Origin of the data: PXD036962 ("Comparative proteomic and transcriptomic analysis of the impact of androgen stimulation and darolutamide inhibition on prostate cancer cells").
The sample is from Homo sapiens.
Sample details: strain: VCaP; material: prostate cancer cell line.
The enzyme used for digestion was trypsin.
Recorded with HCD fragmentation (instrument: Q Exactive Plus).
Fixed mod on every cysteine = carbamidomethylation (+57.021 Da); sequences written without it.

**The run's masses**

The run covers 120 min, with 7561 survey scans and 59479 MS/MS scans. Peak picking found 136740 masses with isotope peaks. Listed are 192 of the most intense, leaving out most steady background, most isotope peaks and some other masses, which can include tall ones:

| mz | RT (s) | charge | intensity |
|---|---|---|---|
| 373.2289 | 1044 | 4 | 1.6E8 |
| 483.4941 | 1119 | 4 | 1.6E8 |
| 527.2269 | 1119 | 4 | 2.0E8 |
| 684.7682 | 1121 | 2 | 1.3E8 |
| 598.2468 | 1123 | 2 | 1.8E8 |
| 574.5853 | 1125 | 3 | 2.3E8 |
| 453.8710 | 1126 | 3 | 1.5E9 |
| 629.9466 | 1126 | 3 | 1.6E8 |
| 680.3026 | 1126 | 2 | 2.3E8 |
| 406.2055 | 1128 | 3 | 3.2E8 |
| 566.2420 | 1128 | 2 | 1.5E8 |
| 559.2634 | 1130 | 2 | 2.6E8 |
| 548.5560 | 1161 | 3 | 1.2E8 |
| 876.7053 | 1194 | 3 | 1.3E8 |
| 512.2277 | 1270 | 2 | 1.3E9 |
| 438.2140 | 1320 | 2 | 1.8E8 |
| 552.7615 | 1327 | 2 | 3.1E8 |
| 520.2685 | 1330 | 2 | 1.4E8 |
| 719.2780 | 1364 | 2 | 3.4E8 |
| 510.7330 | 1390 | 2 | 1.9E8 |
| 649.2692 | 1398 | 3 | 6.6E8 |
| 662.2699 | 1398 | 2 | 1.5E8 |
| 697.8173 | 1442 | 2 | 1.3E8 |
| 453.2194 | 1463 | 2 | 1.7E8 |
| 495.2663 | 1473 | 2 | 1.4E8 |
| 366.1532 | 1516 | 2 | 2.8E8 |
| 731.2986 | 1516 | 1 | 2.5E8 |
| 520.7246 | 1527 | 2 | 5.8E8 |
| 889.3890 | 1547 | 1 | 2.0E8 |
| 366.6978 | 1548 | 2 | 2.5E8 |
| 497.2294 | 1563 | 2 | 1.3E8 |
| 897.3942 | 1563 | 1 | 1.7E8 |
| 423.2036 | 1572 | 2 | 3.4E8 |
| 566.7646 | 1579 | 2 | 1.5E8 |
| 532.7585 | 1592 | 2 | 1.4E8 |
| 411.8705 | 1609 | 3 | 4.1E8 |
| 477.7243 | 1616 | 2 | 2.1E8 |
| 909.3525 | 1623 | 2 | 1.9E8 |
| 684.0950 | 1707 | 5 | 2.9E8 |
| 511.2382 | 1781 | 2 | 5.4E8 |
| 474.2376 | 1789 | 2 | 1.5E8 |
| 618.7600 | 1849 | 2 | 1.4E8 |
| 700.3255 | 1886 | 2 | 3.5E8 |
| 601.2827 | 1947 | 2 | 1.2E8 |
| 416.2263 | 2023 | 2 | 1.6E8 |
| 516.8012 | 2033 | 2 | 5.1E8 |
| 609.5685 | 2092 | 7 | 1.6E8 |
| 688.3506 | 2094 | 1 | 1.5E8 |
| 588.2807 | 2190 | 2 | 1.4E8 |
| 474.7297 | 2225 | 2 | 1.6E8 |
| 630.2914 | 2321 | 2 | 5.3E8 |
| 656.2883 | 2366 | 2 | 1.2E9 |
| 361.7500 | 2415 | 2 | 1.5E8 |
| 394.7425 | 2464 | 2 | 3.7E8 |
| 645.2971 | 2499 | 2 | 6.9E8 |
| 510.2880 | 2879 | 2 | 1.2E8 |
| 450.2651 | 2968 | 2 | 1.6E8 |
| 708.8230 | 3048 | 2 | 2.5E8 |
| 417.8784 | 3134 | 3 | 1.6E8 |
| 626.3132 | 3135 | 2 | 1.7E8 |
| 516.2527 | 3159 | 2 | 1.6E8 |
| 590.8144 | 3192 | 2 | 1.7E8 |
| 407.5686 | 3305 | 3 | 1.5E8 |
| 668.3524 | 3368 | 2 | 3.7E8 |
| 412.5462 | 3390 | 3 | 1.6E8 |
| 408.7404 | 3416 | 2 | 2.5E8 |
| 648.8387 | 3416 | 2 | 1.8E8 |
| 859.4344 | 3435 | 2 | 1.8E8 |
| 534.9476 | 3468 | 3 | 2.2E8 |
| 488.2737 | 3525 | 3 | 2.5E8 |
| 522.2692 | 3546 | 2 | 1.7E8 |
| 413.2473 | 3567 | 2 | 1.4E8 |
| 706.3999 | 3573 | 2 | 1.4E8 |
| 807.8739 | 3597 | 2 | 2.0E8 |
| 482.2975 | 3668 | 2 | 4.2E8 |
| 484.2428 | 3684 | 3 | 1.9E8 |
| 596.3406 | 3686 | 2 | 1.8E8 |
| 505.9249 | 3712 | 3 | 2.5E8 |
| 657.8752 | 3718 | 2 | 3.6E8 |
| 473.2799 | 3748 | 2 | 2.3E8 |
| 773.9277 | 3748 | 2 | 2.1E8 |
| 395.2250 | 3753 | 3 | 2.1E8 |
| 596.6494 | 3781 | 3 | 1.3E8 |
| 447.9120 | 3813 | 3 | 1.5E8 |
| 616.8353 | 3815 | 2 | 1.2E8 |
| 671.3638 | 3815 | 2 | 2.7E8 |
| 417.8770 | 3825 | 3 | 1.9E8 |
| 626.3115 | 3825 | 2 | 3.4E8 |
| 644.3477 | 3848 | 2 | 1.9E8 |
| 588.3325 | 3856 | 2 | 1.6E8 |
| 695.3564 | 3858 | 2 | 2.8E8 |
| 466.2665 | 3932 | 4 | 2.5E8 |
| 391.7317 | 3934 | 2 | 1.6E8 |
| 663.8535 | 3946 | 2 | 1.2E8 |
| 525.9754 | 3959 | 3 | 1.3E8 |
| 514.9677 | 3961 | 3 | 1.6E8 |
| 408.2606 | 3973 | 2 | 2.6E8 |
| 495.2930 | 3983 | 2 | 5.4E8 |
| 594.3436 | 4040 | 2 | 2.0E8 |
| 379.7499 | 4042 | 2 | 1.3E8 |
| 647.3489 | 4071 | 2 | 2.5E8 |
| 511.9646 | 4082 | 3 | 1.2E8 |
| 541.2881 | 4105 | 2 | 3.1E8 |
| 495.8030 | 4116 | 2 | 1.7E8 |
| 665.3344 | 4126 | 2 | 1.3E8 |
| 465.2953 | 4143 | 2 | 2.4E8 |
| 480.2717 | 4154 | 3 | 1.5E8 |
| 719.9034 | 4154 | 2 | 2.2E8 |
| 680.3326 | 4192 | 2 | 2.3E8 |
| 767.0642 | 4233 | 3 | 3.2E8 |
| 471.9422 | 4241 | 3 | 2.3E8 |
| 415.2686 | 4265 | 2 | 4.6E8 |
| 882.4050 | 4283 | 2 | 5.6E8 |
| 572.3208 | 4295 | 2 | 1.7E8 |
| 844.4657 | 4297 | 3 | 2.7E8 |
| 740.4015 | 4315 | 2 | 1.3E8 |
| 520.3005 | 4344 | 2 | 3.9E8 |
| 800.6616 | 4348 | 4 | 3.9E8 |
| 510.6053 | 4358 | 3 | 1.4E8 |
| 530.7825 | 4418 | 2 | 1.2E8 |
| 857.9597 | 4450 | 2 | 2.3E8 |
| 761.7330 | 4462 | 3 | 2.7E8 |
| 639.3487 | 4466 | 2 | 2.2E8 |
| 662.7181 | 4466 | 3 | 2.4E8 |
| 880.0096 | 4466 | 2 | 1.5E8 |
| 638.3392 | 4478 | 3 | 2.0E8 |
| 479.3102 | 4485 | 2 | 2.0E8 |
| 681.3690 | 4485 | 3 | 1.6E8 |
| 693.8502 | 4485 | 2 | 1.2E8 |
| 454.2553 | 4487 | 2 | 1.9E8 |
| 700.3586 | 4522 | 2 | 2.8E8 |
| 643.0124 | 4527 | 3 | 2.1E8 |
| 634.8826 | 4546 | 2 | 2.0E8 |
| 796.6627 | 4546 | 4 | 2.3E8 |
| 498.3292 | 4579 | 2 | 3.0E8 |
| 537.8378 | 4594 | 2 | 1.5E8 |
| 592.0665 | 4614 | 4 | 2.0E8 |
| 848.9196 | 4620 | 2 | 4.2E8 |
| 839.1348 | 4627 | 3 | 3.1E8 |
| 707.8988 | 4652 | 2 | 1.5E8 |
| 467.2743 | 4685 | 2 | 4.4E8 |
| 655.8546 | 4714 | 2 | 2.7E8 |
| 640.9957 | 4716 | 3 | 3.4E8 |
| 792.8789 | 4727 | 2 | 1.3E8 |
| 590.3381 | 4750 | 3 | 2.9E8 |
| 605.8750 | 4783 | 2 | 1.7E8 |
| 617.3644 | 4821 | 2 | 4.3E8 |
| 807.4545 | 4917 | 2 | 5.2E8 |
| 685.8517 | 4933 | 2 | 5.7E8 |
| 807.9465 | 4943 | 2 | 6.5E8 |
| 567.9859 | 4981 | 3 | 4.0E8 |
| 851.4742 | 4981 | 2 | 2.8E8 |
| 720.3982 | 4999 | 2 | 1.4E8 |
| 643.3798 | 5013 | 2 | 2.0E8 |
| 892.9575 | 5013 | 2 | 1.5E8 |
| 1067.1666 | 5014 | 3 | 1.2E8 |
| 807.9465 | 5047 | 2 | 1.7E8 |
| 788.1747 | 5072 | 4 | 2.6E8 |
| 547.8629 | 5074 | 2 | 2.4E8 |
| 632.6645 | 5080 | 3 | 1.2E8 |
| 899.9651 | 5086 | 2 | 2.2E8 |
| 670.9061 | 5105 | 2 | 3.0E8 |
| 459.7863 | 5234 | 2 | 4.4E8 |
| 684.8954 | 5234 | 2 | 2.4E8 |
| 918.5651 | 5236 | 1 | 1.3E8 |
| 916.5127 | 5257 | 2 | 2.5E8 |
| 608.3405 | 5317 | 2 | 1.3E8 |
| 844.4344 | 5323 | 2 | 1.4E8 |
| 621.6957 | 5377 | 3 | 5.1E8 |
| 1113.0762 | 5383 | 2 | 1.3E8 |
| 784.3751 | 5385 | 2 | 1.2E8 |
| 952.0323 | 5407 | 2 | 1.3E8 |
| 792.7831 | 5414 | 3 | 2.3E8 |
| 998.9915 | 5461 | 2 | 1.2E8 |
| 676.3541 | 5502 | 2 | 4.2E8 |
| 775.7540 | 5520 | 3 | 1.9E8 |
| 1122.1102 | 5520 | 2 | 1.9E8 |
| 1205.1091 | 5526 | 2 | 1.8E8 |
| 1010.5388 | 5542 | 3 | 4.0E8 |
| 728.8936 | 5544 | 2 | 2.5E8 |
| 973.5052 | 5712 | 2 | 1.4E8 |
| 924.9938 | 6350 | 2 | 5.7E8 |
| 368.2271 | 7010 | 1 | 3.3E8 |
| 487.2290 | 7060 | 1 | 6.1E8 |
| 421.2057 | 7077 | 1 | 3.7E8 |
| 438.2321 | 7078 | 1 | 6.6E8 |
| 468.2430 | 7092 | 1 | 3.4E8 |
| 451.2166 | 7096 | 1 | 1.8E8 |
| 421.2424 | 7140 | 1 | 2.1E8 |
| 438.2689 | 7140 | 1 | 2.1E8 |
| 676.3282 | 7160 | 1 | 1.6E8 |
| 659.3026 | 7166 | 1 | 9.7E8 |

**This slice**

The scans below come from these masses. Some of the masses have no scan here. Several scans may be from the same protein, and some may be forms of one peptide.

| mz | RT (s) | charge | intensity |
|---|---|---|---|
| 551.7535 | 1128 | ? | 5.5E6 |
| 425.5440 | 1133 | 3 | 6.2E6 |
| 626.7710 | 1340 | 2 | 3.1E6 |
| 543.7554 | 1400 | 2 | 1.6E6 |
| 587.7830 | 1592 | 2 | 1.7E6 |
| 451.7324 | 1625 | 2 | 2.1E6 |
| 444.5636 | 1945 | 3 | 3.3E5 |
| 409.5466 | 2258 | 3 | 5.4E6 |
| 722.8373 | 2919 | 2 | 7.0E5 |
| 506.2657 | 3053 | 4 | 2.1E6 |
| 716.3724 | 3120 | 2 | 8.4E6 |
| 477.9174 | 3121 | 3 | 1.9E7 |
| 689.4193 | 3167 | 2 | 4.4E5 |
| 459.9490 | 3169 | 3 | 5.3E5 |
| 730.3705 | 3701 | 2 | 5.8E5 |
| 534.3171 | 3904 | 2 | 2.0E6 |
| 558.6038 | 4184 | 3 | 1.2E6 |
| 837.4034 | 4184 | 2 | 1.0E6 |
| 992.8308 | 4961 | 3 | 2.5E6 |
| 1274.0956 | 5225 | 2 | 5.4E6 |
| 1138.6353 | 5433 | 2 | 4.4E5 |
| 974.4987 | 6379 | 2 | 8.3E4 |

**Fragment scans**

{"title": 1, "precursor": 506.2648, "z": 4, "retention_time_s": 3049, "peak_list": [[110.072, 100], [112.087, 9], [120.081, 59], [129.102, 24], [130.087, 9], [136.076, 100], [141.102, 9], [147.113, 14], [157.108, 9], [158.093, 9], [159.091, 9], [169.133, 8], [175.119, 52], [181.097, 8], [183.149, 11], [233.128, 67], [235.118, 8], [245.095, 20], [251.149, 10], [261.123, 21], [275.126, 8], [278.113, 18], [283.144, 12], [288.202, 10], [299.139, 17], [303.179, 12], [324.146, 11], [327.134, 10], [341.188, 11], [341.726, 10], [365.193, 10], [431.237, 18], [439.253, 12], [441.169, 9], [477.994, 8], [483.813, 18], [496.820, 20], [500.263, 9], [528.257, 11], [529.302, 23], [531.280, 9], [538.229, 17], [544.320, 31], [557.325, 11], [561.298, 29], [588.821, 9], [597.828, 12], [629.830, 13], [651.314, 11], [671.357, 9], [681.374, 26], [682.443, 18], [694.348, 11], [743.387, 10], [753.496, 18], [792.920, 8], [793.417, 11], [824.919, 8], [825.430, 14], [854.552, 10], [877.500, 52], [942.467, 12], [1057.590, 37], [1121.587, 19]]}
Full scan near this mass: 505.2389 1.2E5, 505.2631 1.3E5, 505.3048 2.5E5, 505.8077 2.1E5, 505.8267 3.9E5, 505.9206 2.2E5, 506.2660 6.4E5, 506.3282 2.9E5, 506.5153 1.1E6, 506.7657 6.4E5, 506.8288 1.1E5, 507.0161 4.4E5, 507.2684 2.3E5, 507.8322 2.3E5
Best candidate: IPYYNIHPM(ox)PVHLQQR, 0.99
From: GDH/6PGL endoplasmic bifunctional protein (H6PD, O95479)
Fragment assignments: {"110.07": "Imm-H", "112.09": "Imm-R-NH3", "136.08": "Imm-Y", "157.11": "y1-H2O", "158.09": "y1-NH3", "175.12": "y1", "183.15": "a2", "233.13": "internal PY-CO", "235.12": "internal HP", "245.10": "internal PM(ox)", "251.15": "internal IH", "261.12": "internal PY", "278.11": "internal YN", "299.14": "internal YY-CO", "303.18": "y2", "327.13": "internal YY", "341.19": "y5++", "365.19": "internal NIH", "431.24": "y3", "439.25": "y7++", "477.99": "y15++++", "528.26": "internal YNIH", "529.30": "y9-CH4SO++", "531.28": "b13+++", "538.23": "internal PYYN", "544.32": "y4", "561.30": "y9++", "597.83": "y10-CH4SO++", "629.83": "y10++", "651.31": "b5", "681.37": "y5", "743.39": "y12++", "792.92": "y13-CH4SO++", "793.42": "y13-CH4SO++ isotope", "824.92": "y13++", "877.50": "y7", "1057.59": "y9-CH4SO", "1121.59": "y9"}

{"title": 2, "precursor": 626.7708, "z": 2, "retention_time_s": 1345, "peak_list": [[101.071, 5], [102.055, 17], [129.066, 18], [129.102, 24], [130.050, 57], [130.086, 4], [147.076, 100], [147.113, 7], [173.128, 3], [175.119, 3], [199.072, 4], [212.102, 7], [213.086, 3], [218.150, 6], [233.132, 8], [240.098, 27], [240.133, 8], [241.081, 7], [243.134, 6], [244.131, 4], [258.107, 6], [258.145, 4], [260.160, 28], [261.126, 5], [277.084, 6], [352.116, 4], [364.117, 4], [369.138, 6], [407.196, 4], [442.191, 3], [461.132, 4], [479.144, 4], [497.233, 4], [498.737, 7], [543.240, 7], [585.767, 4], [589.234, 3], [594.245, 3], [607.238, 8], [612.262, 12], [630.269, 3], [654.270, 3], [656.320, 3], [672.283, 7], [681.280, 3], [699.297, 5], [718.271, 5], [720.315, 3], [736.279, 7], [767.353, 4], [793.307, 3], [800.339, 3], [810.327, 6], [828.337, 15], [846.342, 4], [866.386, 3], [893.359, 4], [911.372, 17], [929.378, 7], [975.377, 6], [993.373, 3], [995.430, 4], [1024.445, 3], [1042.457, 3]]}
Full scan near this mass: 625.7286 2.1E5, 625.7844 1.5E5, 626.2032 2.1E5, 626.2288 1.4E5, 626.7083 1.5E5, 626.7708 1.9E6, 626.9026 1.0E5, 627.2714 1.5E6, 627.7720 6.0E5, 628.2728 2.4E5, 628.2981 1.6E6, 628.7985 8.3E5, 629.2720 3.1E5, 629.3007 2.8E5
Best candidate: EQEKDSEM(ox)LQ, 0.99
From: AT-rich interactive domain-containing protein 2 (ARID2, Q68CP9)
Fragment assignments: {"101.07": "Imm-Q", "102.06": "a1", "129.07": "y1-H2O", "130.05": "y1-NH3", "147.08": "y1", "233.13": "internal M(ox)L-CO", "240.10": "b2-H2O", "240.13": "internal EK-H2O", "241.08": "b2-NH3", "243.13": "y2-NH3", "258.11": "b2", "258.15": "internal EK", "260.16": "y2", "261.13": "internal M(ox)L", "277.08": "internal EM(ox)", "364.12": "internal SEM(ox)", "369.14": "b3-H2O", "407.20": "y3", "479.14": "internal DSEM(ox)", "497.23": "b4-H2O", "612.26": "b5-H2O", "630.27": "b5", "699.30": "b6-H2O", "828.34": "b7-H2O", "846.34": "b7", "866.39": "y7", "929.38": "b8-CH4SO", "975.38": "b8-H2O", "993.37": "b8", "995.43": "y8", "1042.46": "b9-CH4SO"}

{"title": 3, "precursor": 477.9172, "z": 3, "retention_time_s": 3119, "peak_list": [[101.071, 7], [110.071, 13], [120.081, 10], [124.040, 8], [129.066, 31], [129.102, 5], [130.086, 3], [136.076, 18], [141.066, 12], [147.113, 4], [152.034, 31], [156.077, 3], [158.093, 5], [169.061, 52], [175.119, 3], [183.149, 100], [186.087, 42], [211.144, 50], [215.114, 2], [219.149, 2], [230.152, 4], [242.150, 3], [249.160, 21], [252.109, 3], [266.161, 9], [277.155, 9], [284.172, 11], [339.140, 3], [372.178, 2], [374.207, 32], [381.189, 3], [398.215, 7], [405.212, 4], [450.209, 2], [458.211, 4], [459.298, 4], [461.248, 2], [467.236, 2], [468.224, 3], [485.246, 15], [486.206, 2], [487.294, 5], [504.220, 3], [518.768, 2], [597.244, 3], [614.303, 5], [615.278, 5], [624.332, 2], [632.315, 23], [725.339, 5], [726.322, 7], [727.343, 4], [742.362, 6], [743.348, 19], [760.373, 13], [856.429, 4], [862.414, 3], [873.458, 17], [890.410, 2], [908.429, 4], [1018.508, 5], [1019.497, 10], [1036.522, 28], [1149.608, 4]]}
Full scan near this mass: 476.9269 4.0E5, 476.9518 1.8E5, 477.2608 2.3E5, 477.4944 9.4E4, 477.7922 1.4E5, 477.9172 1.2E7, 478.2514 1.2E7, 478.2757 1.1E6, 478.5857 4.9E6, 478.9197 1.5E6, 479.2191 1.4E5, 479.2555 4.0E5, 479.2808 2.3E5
Best candidate: GQPIYIQFSNHK, 0.99
From: Polypyrimidine tract-binding protein 1 (PTBP1, P26599)
Fragment assignments: {"101.07": "Imm-Q", "110.07": "Imm-H", "120.08": "Imm-F", "129.10": "y1-H2O", "130.09": "y1-NH3", "136.08": "Imm-Y", "147.11": "y1", "158.09": "a2", "169.06": "b2-NH3", "183.15": "internal PI-CO", "186.09": "b2", "211.14": "internal PI", "242.15": "internal IQ", "249.16": "internal IY-CO", "252.11": "internal NH", "266.16": "y2-H2O", "277.16": "internal IY", "284.17": "y2", "339.14": "internal SNH", "372.18": "y6-NH3++", "374.21": "internal PIY", "381.19": "y3-NH3", "398.22": "y3", "405.21": "internal YIQ", "467.24": "y4-H2O", "468.22": "y4-NH3", "485.25": "y4", "486.21": "internal FSNH", "487.29": "internal PIYI", "518.77": "y8++", "614.30": "y5-H2O", "632.32": "y5", "742.36": "y6-H2O", "743.35": "y6-NH3", "760.37": "y6", "856.43": "y7-NH3", "873.46": "y7", "1018.51": "y8-H2O", "1019.50": "y8-NH3", "1036.52": "y8", "1149.61": "y9"}

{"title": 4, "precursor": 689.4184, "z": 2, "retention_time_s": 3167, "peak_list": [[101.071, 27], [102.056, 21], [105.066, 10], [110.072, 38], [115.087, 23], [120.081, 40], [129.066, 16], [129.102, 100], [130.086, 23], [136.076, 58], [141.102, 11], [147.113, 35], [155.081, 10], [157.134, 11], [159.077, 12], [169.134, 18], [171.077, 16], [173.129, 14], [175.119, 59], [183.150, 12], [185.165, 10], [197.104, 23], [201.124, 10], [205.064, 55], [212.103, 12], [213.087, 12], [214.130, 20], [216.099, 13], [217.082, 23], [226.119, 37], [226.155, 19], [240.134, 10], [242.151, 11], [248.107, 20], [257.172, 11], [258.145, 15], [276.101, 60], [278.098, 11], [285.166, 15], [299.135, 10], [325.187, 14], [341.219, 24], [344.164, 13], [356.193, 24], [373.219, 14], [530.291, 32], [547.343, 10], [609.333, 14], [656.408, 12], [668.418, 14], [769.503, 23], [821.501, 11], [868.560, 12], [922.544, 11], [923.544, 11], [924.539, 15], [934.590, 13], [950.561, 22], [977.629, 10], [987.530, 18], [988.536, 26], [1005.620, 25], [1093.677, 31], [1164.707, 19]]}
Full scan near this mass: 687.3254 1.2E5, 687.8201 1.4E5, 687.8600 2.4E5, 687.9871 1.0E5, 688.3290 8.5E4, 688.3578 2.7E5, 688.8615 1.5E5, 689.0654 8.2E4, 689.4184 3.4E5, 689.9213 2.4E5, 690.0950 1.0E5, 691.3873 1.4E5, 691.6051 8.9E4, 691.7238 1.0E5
Best candidate: GRAPQVLVLAPTR, 0.99
From: Nucleolar RNA helicase 2 (DDX21, Q9NR30)
Fragment assignments: {"101.07": "Imm-Q", "175.12": "y1", "197.10": "b2-NH3", "214.13": "b2", "257.17": "a3", "285.17": "b3", "325.19": "internal PQV", "341.22": "internal QVL", "356.19": "y3-NH3", "373.22": "y3", "547.34": "y10++", "656.41": "y6", "769.50": "y7", "821.50": "b8", "868.56": "y8", "934.59": "b9", "977.63": "a10", "1005.62": "b10", "1093.68": "y10", "1164.71": "y11"}

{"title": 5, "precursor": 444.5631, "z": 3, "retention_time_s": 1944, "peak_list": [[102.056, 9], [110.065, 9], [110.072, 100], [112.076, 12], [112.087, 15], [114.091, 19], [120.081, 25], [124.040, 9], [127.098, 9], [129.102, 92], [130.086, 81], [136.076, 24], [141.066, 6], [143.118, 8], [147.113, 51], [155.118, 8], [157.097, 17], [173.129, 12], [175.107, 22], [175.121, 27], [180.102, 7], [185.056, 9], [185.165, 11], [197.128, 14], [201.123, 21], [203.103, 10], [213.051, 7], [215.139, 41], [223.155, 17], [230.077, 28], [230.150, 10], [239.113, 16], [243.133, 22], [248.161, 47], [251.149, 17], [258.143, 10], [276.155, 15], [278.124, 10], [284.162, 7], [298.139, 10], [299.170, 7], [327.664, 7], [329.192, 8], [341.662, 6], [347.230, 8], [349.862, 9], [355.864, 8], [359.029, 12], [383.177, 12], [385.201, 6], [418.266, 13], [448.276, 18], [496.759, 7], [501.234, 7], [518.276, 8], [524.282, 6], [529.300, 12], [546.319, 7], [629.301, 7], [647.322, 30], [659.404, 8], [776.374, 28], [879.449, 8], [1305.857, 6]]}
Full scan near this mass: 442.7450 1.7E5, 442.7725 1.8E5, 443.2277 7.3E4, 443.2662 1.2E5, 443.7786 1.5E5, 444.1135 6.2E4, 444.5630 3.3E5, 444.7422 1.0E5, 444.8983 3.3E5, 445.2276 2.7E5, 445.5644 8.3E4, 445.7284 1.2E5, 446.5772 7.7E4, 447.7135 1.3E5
Best candidate: TTHLM(ox)FHTVTK, 0.99
From: AT-rich interactive domain-containing protein 2 (ARID2, Q68CP9)
Fragment assignments: {"110.07": "Imm-H", "120.08": "Imm-F", "129.10": "y1-H2O", "130.09": "y1-NH3", "147.11": "y1", "175.11": "a2", "203.10": "b2", "230.15": "y2-H2O", "248.16": "y2", "347.23": "y3", "448.28": "y4"}

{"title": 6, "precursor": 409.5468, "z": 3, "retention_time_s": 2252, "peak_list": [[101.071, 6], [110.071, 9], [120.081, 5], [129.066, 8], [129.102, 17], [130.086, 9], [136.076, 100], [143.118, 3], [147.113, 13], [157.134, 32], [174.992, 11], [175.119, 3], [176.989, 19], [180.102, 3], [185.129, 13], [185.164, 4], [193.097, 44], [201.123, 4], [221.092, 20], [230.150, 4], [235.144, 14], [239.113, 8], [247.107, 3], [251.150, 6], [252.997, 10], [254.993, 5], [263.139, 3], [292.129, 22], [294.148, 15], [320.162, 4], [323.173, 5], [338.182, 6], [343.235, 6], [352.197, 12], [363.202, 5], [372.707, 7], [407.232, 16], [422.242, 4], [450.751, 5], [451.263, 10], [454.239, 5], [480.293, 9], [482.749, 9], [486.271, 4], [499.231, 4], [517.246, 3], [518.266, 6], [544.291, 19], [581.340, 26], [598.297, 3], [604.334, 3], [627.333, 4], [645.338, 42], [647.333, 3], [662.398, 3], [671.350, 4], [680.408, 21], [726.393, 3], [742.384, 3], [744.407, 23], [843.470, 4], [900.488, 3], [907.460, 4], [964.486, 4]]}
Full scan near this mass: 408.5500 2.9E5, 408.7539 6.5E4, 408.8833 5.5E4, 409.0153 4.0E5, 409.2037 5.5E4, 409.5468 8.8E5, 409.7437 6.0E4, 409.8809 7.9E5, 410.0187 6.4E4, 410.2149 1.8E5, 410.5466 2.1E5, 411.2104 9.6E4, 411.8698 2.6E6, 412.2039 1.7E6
Best candidate: HLSIAQEQGDK at M+1, 0.40; alternatively none of these, 0.60
From: G-protein-signaling modulator 1 (GPSM1, Q86YR5), if the peptide is right
Fragment assignments: {"101.07": "Imm-Q", "110.07": "Imm-H", "129.10": "y1-H2O", "130.09": "y1-NH3", "147.11": "y1", "251.15": "b2", "338.18": "b3", "451.26": "b4", "454.24": "b8++", "482.75": "b9++", "907.46": "b8", "964.49": "b9"}

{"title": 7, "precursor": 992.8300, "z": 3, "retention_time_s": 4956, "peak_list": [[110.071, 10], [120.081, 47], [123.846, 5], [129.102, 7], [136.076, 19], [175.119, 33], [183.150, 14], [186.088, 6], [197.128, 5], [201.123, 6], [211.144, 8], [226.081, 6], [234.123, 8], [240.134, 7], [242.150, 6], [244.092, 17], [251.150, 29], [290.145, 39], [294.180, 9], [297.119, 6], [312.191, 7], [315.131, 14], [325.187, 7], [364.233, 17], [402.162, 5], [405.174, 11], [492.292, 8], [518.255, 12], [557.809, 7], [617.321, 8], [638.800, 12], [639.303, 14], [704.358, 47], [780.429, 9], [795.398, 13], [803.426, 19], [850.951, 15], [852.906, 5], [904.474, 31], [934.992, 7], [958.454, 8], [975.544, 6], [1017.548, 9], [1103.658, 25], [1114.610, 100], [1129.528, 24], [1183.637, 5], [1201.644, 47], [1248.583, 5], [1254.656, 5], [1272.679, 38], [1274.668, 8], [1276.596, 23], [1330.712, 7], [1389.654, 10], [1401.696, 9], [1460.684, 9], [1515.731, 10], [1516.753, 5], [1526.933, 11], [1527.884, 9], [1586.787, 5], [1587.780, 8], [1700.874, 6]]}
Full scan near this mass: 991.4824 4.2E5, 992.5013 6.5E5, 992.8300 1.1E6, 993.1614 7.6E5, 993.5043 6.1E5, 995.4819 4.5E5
Best candidate: LHLQSTDYGNFLAN(deam)EASPLTVSVIDDR, 0.80; alternatively LHLQSTDYGNFLANEASPLTVSVIDDR at M+1, 0.15
The extra dalton could be deamidation or an isotope peak.
From: V-type proton ATPase subunit d 1 (ATP6V0D1, P61421)
Fragment assignments for the first candidate: {"110.07": "Imm-H", "120.08": "Imm-F", "136.08": "Imm-Y", "175.12": "y1", "183.15": "internal PL-CO", "201.12": "internal TV", "211.14": "internal PL", "242.15": "internal LQ", "251.15": "b2", "290.15": "y2", "294.18": "internal PLT-H2O", "312.19": "internal PLT", "364.23": "b3", "405.17": "y3", "492.29": "b4", "518.26": "y4", "557.81": "y10++", "617.32": "y5", "638.80": "b11++", "639.30": "b11++ isotope", "704.36": "y6", "795.40": "b7", "803.43": "y7", "852.91": "b15++", "904.47": "y8", "958.45": "b8", "1017.55": "y9", "1114.61": "y10", "1129.53": "b10", "1183.64": "y11-H2O", "1201.64": "y11", "1254.66": "y12-H2O", "1272.68": "y12", "1276.60": "b11", "1516.75": "y14", "1587.78": "y15", "1700.87": "y16"}

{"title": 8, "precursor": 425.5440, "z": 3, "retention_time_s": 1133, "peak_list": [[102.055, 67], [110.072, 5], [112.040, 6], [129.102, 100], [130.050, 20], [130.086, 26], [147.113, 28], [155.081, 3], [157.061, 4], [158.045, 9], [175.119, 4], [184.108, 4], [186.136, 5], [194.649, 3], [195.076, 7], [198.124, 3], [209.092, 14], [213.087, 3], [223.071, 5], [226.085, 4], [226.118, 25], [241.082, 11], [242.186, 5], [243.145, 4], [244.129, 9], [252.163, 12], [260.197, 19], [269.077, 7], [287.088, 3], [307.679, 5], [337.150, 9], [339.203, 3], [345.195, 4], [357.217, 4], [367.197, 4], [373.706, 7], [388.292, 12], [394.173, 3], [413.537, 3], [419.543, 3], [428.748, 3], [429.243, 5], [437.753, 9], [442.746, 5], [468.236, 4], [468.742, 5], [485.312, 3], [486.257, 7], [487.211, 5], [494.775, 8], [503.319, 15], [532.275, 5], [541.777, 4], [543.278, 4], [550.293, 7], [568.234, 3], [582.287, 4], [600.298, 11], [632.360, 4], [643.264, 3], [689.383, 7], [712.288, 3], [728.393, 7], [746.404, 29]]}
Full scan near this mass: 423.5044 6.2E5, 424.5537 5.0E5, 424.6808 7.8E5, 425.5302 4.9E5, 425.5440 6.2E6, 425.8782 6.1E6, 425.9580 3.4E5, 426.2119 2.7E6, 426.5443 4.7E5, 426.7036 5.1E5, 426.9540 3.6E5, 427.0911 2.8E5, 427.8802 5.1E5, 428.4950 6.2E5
Best candidate: (fo)-EENKGGEDKLK, 0.90
From: 14-3-3 protein epsilon (YWHAE, P62258)
Fragment assignments: {"102.06": "Imm-E", "129.10": "y1-H2O", "130.05": "a1", "130.09": "y1-NH3", "147.11": "y1", "158.05": "b1", "186.14": "y3-NH3++", "194.65": "y3++", "242.19": "y2-H2O", "243.15": "internal NK", "244.13": "internal DK", "252.16": "y4++", "260.20": "y2", "269.08": "b2-H2O", "287.09": "b2", "307.68": "y5-H2O++", "345.20": "y6++", "373.71": "y7++", "388.29": "y3", "419.54": "precursor-H2O+++", "428.75": "y8-H2O++", "429.24": "y8-NH3++", "437.75": "y8++", "485.31": "y4-H2O", "486.26": "y9-NH3++", "494.78": "y9++", "503.32": "y4", "550.29": "y10-H2O++", "568.23": "b5-H2O", "632.36": "y5", "643.26": "b6", "689.38": "y6", "728.39": "y7-H2O", "746.40": "y7"}

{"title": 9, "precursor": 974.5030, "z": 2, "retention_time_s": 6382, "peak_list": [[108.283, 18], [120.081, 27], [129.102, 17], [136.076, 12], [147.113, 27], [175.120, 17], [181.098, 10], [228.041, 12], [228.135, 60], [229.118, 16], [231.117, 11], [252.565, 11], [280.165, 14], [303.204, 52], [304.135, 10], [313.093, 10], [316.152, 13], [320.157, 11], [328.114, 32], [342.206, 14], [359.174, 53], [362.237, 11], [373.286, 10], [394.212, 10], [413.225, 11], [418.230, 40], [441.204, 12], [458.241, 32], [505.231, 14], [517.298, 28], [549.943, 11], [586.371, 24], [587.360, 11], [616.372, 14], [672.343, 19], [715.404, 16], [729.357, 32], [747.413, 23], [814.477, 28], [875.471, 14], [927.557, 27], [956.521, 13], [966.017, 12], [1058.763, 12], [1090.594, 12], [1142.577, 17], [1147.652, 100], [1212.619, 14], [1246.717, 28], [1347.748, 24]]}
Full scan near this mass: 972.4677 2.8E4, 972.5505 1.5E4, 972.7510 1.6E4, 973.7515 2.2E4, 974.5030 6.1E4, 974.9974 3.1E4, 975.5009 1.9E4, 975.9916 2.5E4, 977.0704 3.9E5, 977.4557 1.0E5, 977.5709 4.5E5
Best candidate: LPDDCTVGYIVEGLLGAR, 0.90
From: Beta-1,3-N-acetylglucosaminyltransferase radical fringe (RFNG, Q9Y644)
Fragment assignments: {"136.08": "Imm-Y", "175.12": "y1", "328.11": "internal PDD", "441.20": "b4", "586.37": "y6", "715.40": "y7", "814.48": "y8", "927.56": "y9", "1147.65": "y11", "1246.72": "y12", "1347.75": "y13"}

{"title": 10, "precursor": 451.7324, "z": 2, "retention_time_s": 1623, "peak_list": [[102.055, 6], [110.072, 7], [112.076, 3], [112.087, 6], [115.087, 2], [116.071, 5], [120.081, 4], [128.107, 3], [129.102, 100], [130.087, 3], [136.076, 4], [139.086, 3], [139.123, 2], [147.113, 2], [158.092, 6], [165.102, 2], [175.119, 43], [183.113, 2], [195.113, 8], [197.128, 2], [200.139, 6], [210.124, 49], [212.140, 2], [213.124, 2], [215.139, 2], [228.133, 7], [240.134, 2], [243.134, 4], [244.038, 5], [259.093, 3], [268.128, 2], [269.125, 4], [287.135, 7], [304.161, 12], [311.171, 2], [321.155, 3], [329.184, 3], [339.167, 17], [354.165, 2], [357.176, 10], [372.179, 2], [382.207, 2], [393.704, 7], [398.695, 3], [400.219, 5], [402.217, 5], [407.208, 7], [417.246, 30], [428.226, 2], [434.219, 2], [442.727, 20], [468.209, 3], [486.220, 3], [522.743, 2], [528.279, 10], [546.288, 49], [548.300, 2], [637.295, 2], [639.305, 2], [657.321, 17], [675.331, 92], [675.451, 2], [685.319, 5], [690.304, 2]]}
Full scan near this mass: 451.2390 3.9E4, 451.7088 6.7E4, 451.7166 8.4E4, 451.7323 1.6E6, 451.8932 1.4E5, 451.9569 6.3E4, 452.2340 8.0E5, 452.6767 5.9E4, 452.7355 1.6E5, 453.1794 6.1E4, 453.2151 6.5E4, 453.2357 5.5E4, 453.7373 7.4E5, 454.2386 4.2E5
Best candidate: (fo)-AKEELER, 0.90
From: Ezrin (EZR, P15311) (or a close relative)
Fragment assignments: {"102.06": "Imm-E", "112.09": "Imm-R-NH3", "158.09": "y1-NH3", "175.12": "y1", "200.14": "a2", "210.12": "b2-H2O", "215.14": "internal EL-CO", "228.13": "b2", "243.13": "internal EL", "259.09": "internal EE", "287.14": "y2-NH3", "304.16": "y2", "329.18": "a3", "339.17": "b3-H2O", "354.17": "internal EEL-H2O", "357.18": "b3", "372.18": "internal EEL", "393.70": "y6-NH3++", "400.22": "y3-NH3", "402.22": "y6++", "417.25": "y3", "442.73": "precursor-H2O++", "468.21": "b4-H2O", "486.22": "b4", "528.28": "y4-H2O", "546.29": "y4", "657.32": "y5-H2O", "675.33": "y5"}

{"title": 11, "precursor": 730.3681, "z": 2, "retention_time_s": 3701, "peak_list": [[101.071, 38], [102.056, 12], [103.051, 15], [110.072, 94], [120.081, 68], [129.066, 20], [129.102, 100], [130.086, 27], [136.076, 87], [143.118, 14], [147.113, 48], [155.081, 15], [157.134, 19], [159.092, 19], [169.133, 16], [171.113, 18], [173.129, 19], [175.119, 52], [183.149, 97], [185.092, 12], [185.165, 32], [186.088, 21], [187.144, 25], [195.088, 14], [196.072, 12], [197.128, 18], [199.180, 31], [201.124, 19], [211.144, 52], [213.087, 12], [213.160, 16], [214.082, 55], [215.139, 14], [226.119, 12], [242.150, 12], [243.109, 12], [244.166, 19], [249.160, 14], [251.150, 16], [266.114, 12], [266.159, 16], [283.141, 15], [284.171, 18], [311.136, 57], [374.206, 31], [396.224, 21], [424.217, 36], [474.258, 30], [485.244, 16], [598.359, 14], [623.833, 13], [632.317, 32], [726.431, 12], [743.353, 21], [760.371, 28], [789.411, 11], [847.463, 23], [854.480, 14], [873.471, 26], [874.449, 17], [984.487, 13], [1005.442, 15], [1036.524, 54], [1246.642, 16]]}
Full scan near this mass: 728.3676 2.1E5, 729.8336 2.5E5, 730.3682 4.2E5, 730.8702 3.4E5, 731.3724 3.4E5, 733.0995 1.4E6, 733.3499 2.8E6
Relative to scan 3, the neutral mass is about 27.99 Da heavier. Shared peaks include that scan's y1, y2, y4, y5, y6, y7 and y8. Shifted by that mass: scan 3's b2 to 214.08.
Best candidate: (fo)-GQPIYIQFSNHK, 0.90
From: Polypyrimidine tract-binding protein 1 (PTBP1, P26599)
Fragment assignments: {"101.07": "Imm-Q", "110.07": "Imm-H", "120.08": "Imm-F", "129.10": "y1-H2O", "130.09": "y1-NH3", "136.08": "Imm-Y", "147.11": "y1", "183.15": "internal PI-CO", "186.09": "a2", "196.07": "b2-H2O", "211.14": "internal PI", "214.08": "b2", "226.12": "internal QP", "242.15": "internal IQ", "266.16": "y2-H2O", "283.14": "a3", "284.17": "y2", "311.14": "b3", "374.21": "internal PIY", "396.22": "a4", "424.22": "b4", "485.24": "y4", "623.83": "y10++", "632.32": "y5", "743.35": "y6-NH3", "760.37": "y6", "873.47": "y7", "1036.52": "y8", "1246.64": "y10"}

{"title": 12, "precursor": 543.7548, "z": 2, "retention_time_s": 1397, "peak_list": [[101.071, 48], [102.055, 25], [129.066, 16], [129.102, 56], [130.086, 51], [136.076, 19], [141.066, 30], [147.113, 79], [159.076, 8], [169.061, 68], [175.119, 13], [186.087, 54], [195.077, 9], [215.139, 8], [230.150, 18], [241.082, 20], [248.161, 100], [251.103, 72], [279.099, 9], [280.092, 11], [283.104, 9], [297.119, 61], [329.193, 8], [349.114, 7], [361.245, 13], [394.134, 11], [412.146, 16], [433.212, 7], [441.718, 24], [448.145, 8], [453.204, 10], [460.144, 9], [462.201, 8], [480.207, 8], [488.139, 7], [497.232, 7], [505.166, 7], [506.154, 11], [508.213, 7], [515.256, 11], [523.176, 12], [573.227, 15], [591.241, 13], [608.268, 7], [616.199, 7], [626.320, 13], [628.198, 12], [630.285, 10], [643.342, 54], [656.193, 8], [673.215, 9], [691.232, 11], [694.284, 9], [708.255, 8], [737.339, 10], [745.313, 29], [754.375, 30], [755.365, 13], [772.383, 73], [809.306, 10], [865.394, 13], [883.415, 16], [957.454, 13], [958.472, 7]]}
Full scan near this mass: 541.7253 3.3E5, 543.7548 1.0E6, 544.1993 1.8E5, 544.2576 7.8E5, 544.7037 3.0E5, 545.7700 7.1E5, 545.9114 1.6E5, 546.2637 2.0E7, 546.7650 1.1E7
Best candidate: EGQED(-h2o)QGLTK, 0.90
From: Polypyrimidine tract-binding protein 1 (PTBP1, P26599) (or a close relative)
Fragment assignments: {"101.07": "Imm-Q", "102.06": "a1", "129.10": "y1-H2O", "130.09": "y1-NH3", "147.11": "y1", "159.08": "a2", "169.06": "b2-H2O", "186.09": "internal GQ", "215.14": "internal LT", "230.15": "y2-H2O", "248.16": "y2", "283.10": "internal D(-h2o)QG", "297.12": "b3-H2O", "361.25": "y3", "412.15": "internal GQED(-h2o)", "441.72": "y8-H2O++", "523.18": "b5-H2O", "626.32": "y6-NH3", "643.34": "y6", "708.26": "b7-H2O", "754.38": "y7-H2O", "755.37": "y7-NH3", "772.38": "y7", "883.42": "y8-NH3"}

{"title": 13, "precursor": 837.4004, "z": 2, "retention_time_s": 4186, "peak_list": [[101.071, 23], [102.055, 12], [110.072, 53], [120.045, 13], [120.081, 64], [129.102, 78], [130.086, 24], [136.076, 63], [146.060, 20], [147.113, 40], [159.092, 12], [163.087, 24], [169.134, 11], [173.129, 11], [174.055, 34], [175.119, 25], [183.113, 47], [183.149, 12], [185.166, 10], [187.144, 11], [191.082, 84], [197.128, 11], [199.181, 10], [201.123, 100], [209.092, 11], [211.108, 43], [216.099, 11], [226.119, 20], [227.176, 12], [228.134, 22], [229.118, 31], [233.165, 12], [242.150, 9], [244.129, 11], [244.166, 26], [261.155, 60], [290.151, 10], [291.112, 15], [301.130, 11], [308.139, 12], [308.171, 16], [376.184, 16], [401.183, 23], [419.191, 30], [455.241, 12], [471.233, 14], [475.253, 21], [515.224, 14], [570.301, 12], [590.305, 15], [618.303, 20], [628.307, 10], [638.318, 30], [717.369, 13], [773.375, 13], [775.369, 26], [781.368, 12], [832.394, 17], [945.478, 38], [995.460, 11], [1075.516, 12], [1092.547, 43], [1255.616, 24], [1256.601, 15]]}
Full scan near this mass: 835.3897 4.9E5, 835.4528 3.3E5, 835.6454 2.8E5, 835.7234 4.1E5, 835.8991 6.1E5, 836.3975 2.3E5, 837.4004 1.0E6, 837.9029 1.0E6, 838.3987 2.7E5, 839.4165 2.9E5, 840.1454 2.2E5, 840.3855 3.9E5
Best candidate: EVW(kyn)YFGLHYVDNK, 0.90
From: Ezrin (EZR, P15311)
Fragment assignments: {"102.06": "a1", "110.07": "Imm-H", "120.08": "Imm-F", "129.10": "y1-H2O", "130.09": "y1-NH3", "136.08": "Imm-Y", "147.11": "y1", "159.09": "Imm-W", "201.12": "a2", "211.11": "b2-H2O", "229.12": "b2", "244.13": "y2-NH3", "261.16": "y2", "290.15": "internal VW(kyn)", "301.13": "internal HY", "308.17": "internal GLH", "376.18": "y3", "401.18": "b3-H2O", "419.19": "b3", "455.24": "internal FGLH", "471.23": "internal GLHY", "475.25": "y4", "515.22": "internal HYVD", "628.31": "y10++", "638.32": "y5", "775.37": "y6", "945.48": "y8", "1075.52": "y9-NH3", "1092.55": "y9", "1255.62": "y10"}

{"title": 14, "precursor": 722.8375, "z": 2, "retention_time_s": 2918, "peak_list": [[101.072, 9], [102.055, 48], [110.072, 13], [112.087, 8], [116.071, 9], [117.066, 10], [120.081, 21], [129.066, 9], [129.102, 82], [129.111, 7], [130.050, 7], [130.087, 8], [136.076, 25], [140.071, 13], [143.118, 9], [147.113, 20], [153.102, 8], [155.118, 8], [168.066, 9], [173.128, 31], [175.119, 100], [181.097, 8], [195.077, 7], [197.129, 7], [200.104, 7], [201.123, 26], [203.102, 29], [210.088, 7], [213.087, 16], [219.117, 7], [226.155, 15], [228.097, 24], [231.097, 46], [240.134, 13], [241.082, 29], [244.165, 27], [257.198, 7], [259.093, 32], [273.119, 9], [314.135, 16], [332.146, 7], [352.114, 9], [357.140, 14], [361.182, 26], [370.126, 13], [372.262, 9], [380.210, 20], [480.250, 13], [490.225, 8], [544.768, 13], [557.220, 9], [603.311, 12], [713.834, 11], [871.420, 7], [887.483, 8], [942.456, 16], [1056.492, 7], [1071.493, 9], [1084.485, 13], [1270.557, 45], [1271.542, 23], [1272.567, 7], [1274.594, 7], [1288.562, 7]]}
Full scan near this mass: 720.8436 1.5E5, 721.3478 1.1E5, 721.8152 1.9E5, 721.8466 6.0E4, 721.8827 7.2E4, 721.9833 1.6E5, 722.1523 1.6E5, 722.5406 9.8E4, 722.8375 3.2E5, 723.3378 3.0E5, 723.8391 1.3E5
Best candidate: (fo)-AQEEAERLEADR, 0.90
From: Ezrin (EZR, P15311)
Fragment assignments: {"101.07": "Imm-Q", "102.06": "Imm-E", "112.09": "Imm-R-NH3", "175.12": "y1", "200.10": "a2", "210.09": "b2-H2O", "228.10": "b2", "273.12": "y2-NH3", "357.14": "b3", "361.18": "y3", "380.21": "y6++", "480.25": "y8++", "490.23": "y4", "544.77": "y9++", "557.22": "b5", "603.31": "y5", "713.83": "precursor-H2O++", "871.42": "y7-NH3", "942.46": "y8-NH3", "1056.49": "a9", "1071.49": "y9-NH3", "1084.49": "b9", "1270.56": "b11"}

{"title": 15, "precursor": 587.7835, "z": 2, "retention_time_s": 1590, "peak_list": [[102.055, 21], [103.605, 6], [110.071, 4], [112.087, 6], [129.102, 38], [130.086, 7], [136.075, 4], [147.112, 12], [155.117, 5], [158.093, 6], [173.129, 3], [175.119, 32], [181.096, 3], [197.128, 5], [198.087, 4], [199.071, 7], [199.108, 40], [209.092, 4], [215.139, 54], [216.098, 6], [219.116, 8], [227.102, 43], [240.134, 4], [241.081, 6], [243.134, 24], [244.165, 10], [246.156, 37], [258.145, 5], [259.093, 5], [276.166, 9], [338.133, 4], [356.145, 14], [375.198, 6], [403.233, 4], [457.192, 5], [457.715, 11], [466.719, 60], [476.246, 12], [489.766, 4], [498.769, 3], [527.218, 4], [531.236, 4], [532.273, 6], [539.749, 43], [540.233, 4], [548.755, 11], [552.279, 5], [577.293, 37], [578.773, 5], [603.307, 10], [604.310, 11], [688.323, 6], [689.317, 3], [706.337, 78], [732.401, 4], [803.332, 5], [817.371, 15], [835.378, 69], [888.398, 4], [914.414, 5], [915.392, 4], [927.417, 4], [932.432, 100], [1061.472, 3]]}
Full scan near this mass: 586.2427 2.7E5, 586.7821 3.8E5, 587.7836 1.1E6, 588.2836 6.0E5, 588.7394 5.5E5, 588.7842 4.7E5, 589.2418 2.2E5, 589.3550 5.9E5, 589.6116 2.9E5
Best candidate: IEPEETTEAR, 0.99
From: Lysine-specific demethylase 5B (KDM5B, Q9UGL1)
Fragment assignments: {"102.06": "Imm-E", "112.09": "Imm-R-NH3", "158.09": "y1-NH3", "175.12": "y1", "199.11": "internal EP-CO", "209.09": "internal EP-H2O", "215.14": "a2", "227.10": "internal EP", "241.08": "internal EE-H2O", "243.13": "b2", "246.16": "y2", "259.09": "internal EE", "338.13": "internal EPE-H2O", "356.15": "internal EPE", "375.20": "y3", "457.19": "internal PEET", "457.72": "y8-H2O++", "466.72": "y8++", "476.25": "y4", "531.24": "y9++", "577.29": "y5", "578.77": "precursor-H2O++", "688.32": "y6-H2O", "706.34": "y6", "817.37": "y7-H2O", "835.38": "y7", "914.41": "y8-H2O", "932.43": "y8", "1061.47": "y9"}

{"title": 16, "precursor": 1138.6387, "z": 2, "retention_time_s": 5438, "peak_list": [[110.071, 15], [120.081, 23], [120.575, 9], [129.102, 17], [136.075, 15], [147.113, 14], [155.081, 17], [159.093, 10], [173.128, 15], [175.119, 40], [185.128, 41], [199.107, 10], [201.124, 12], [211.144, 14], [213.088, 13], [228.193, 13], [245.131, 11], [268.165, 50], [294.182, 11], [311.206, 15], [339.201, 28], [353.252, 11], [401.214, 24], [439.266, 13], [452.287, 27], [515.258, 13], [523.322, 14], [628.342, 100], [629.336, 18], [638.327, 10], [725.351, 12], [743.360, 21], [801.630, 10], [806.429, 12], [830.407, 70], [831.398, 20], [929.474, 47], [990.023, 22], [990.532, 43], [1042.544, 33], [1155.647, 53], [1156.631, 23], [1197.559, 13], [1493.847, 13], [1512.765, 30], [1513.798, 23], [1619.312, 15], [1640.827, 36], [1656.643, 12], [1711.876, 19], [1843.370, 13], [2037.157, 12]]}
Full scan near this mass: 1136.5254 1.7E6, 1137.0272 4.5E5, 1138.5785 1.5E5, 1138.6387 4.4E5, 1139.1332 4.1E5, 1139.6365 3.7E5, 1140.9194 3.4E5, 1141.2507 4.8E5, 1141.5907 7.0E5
Best candidate: IAIPGLAGAGNSVLLVSN(deam)LNPER, 0.98
From: Polypyrimidine tract-binding protein 1 (PTBP1, P26599)
Fragment assignments: {"155.08": "internal PG", "175.12": "y1", "185.13": "b2", "211.14": "internal IP", "268.17": "internal IPG", "339.20": "internal AIPG", "401.21": "y3", "452.29": "b5", "515.26": "y4", "628.34": "y5", "725.35": "y6-H2O", "743.36": "y6", "830.41": "y7", "929.47": "y8", "990.02": "y20++", "990.53": "y20++ isotope", "1042.54": "y9", "1155.65": "y10", "1711.88": "y17"}

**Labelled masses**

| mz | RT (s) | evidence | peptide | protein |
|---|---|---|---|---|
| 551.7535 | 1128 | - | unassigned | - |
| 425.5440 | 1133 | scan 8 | (fo)-EENKGGEDKLK | YWHAE |
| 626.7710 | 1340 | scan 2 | EQEKDSEM(ox)LQ | ARID2 |
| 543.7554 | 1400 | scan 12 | EGQED(-h2o)QGLTK | PTBP1 (or a close relative) |
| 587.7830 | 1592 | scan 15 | IEPEETTEAR | KDM5B |
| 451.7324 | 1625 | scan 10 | (fo)-AKEELER | EZR (or a close relative) |
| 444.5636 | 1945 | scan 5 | TTHLM(ox)FHTVTK | ARID2 |
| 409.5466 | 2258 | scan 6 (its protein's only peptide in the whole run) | HLSIAQEQGDK at M+1 (only a guess) | GPSM1, if the peptide is right (rests on one peptide) |
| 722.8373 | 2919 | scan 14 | (fo)-AQEEAERLEADR | EZR |
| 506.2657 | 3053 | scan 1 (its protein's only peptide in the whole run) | IPYYNIHPM(ox)PVHLQQR | H6PD (rests on one peptide) |
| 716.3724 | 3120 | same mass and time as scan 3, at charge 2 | GQPIYIQFSNHK | PTBP1 |
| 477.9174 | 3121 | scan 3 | GQPIYIQFSNHK | PTBP1 |
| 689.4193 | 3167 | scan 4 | GRAPQVLVLAPTR | DDX21 |
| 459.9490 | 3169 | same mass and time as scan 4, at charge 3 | GRAPQVLVLAPTR | DDX21 |
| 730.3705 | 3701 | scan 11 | (fo)-GQPIYIQFSNHK | PTBP1 |
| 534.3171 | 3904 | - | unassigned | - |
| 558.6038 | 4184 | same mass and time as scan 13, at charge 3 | EVW(kyn)YFGLHYVDNK | EZR |
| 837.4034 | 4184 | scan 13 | EVW(kyn)YFGLHYVDNK | EZR |
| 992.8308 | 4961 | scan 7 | LHLQSTDYGNFLAN(deam)EASPLTVSVIDDR (uncertain) | ATP6V0D1 |
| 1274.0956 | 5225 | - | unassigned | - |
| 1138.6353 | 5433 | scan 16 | IAIPGLAGAGNSVLLVSN(deam)LNPER | PTBP1 |
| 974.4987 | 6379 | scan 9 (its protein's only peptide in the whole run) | LPDDCTVGYIVEGLLGAR | RFNG (rests on one peptide) |

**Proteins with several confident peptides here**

- Scans 2 and 5: 2 peptides of AT-rich interactive domain-containing protein 2 (ARID2, Q68CP9). These scans cover residues 351-361 and 1826-1835 of its 1835 residues.
- Scans 3, 11, 12 and 16: 3 peptides of Polypyrimidine tract-binding protein 1 (PTBP1, P26599). These scans cover residues 123-134, 352-374 and 445-454 of its 557 residues. 1 of the peptides could also come from a close relative.
- Scans 10, 13 and 14: 3 peptides of Ezrin (EZR, P15311). These scans cover residues 41-53, 382-393 and 399-405 of its 586 residues. 1 of the peptides could also come from a close relative.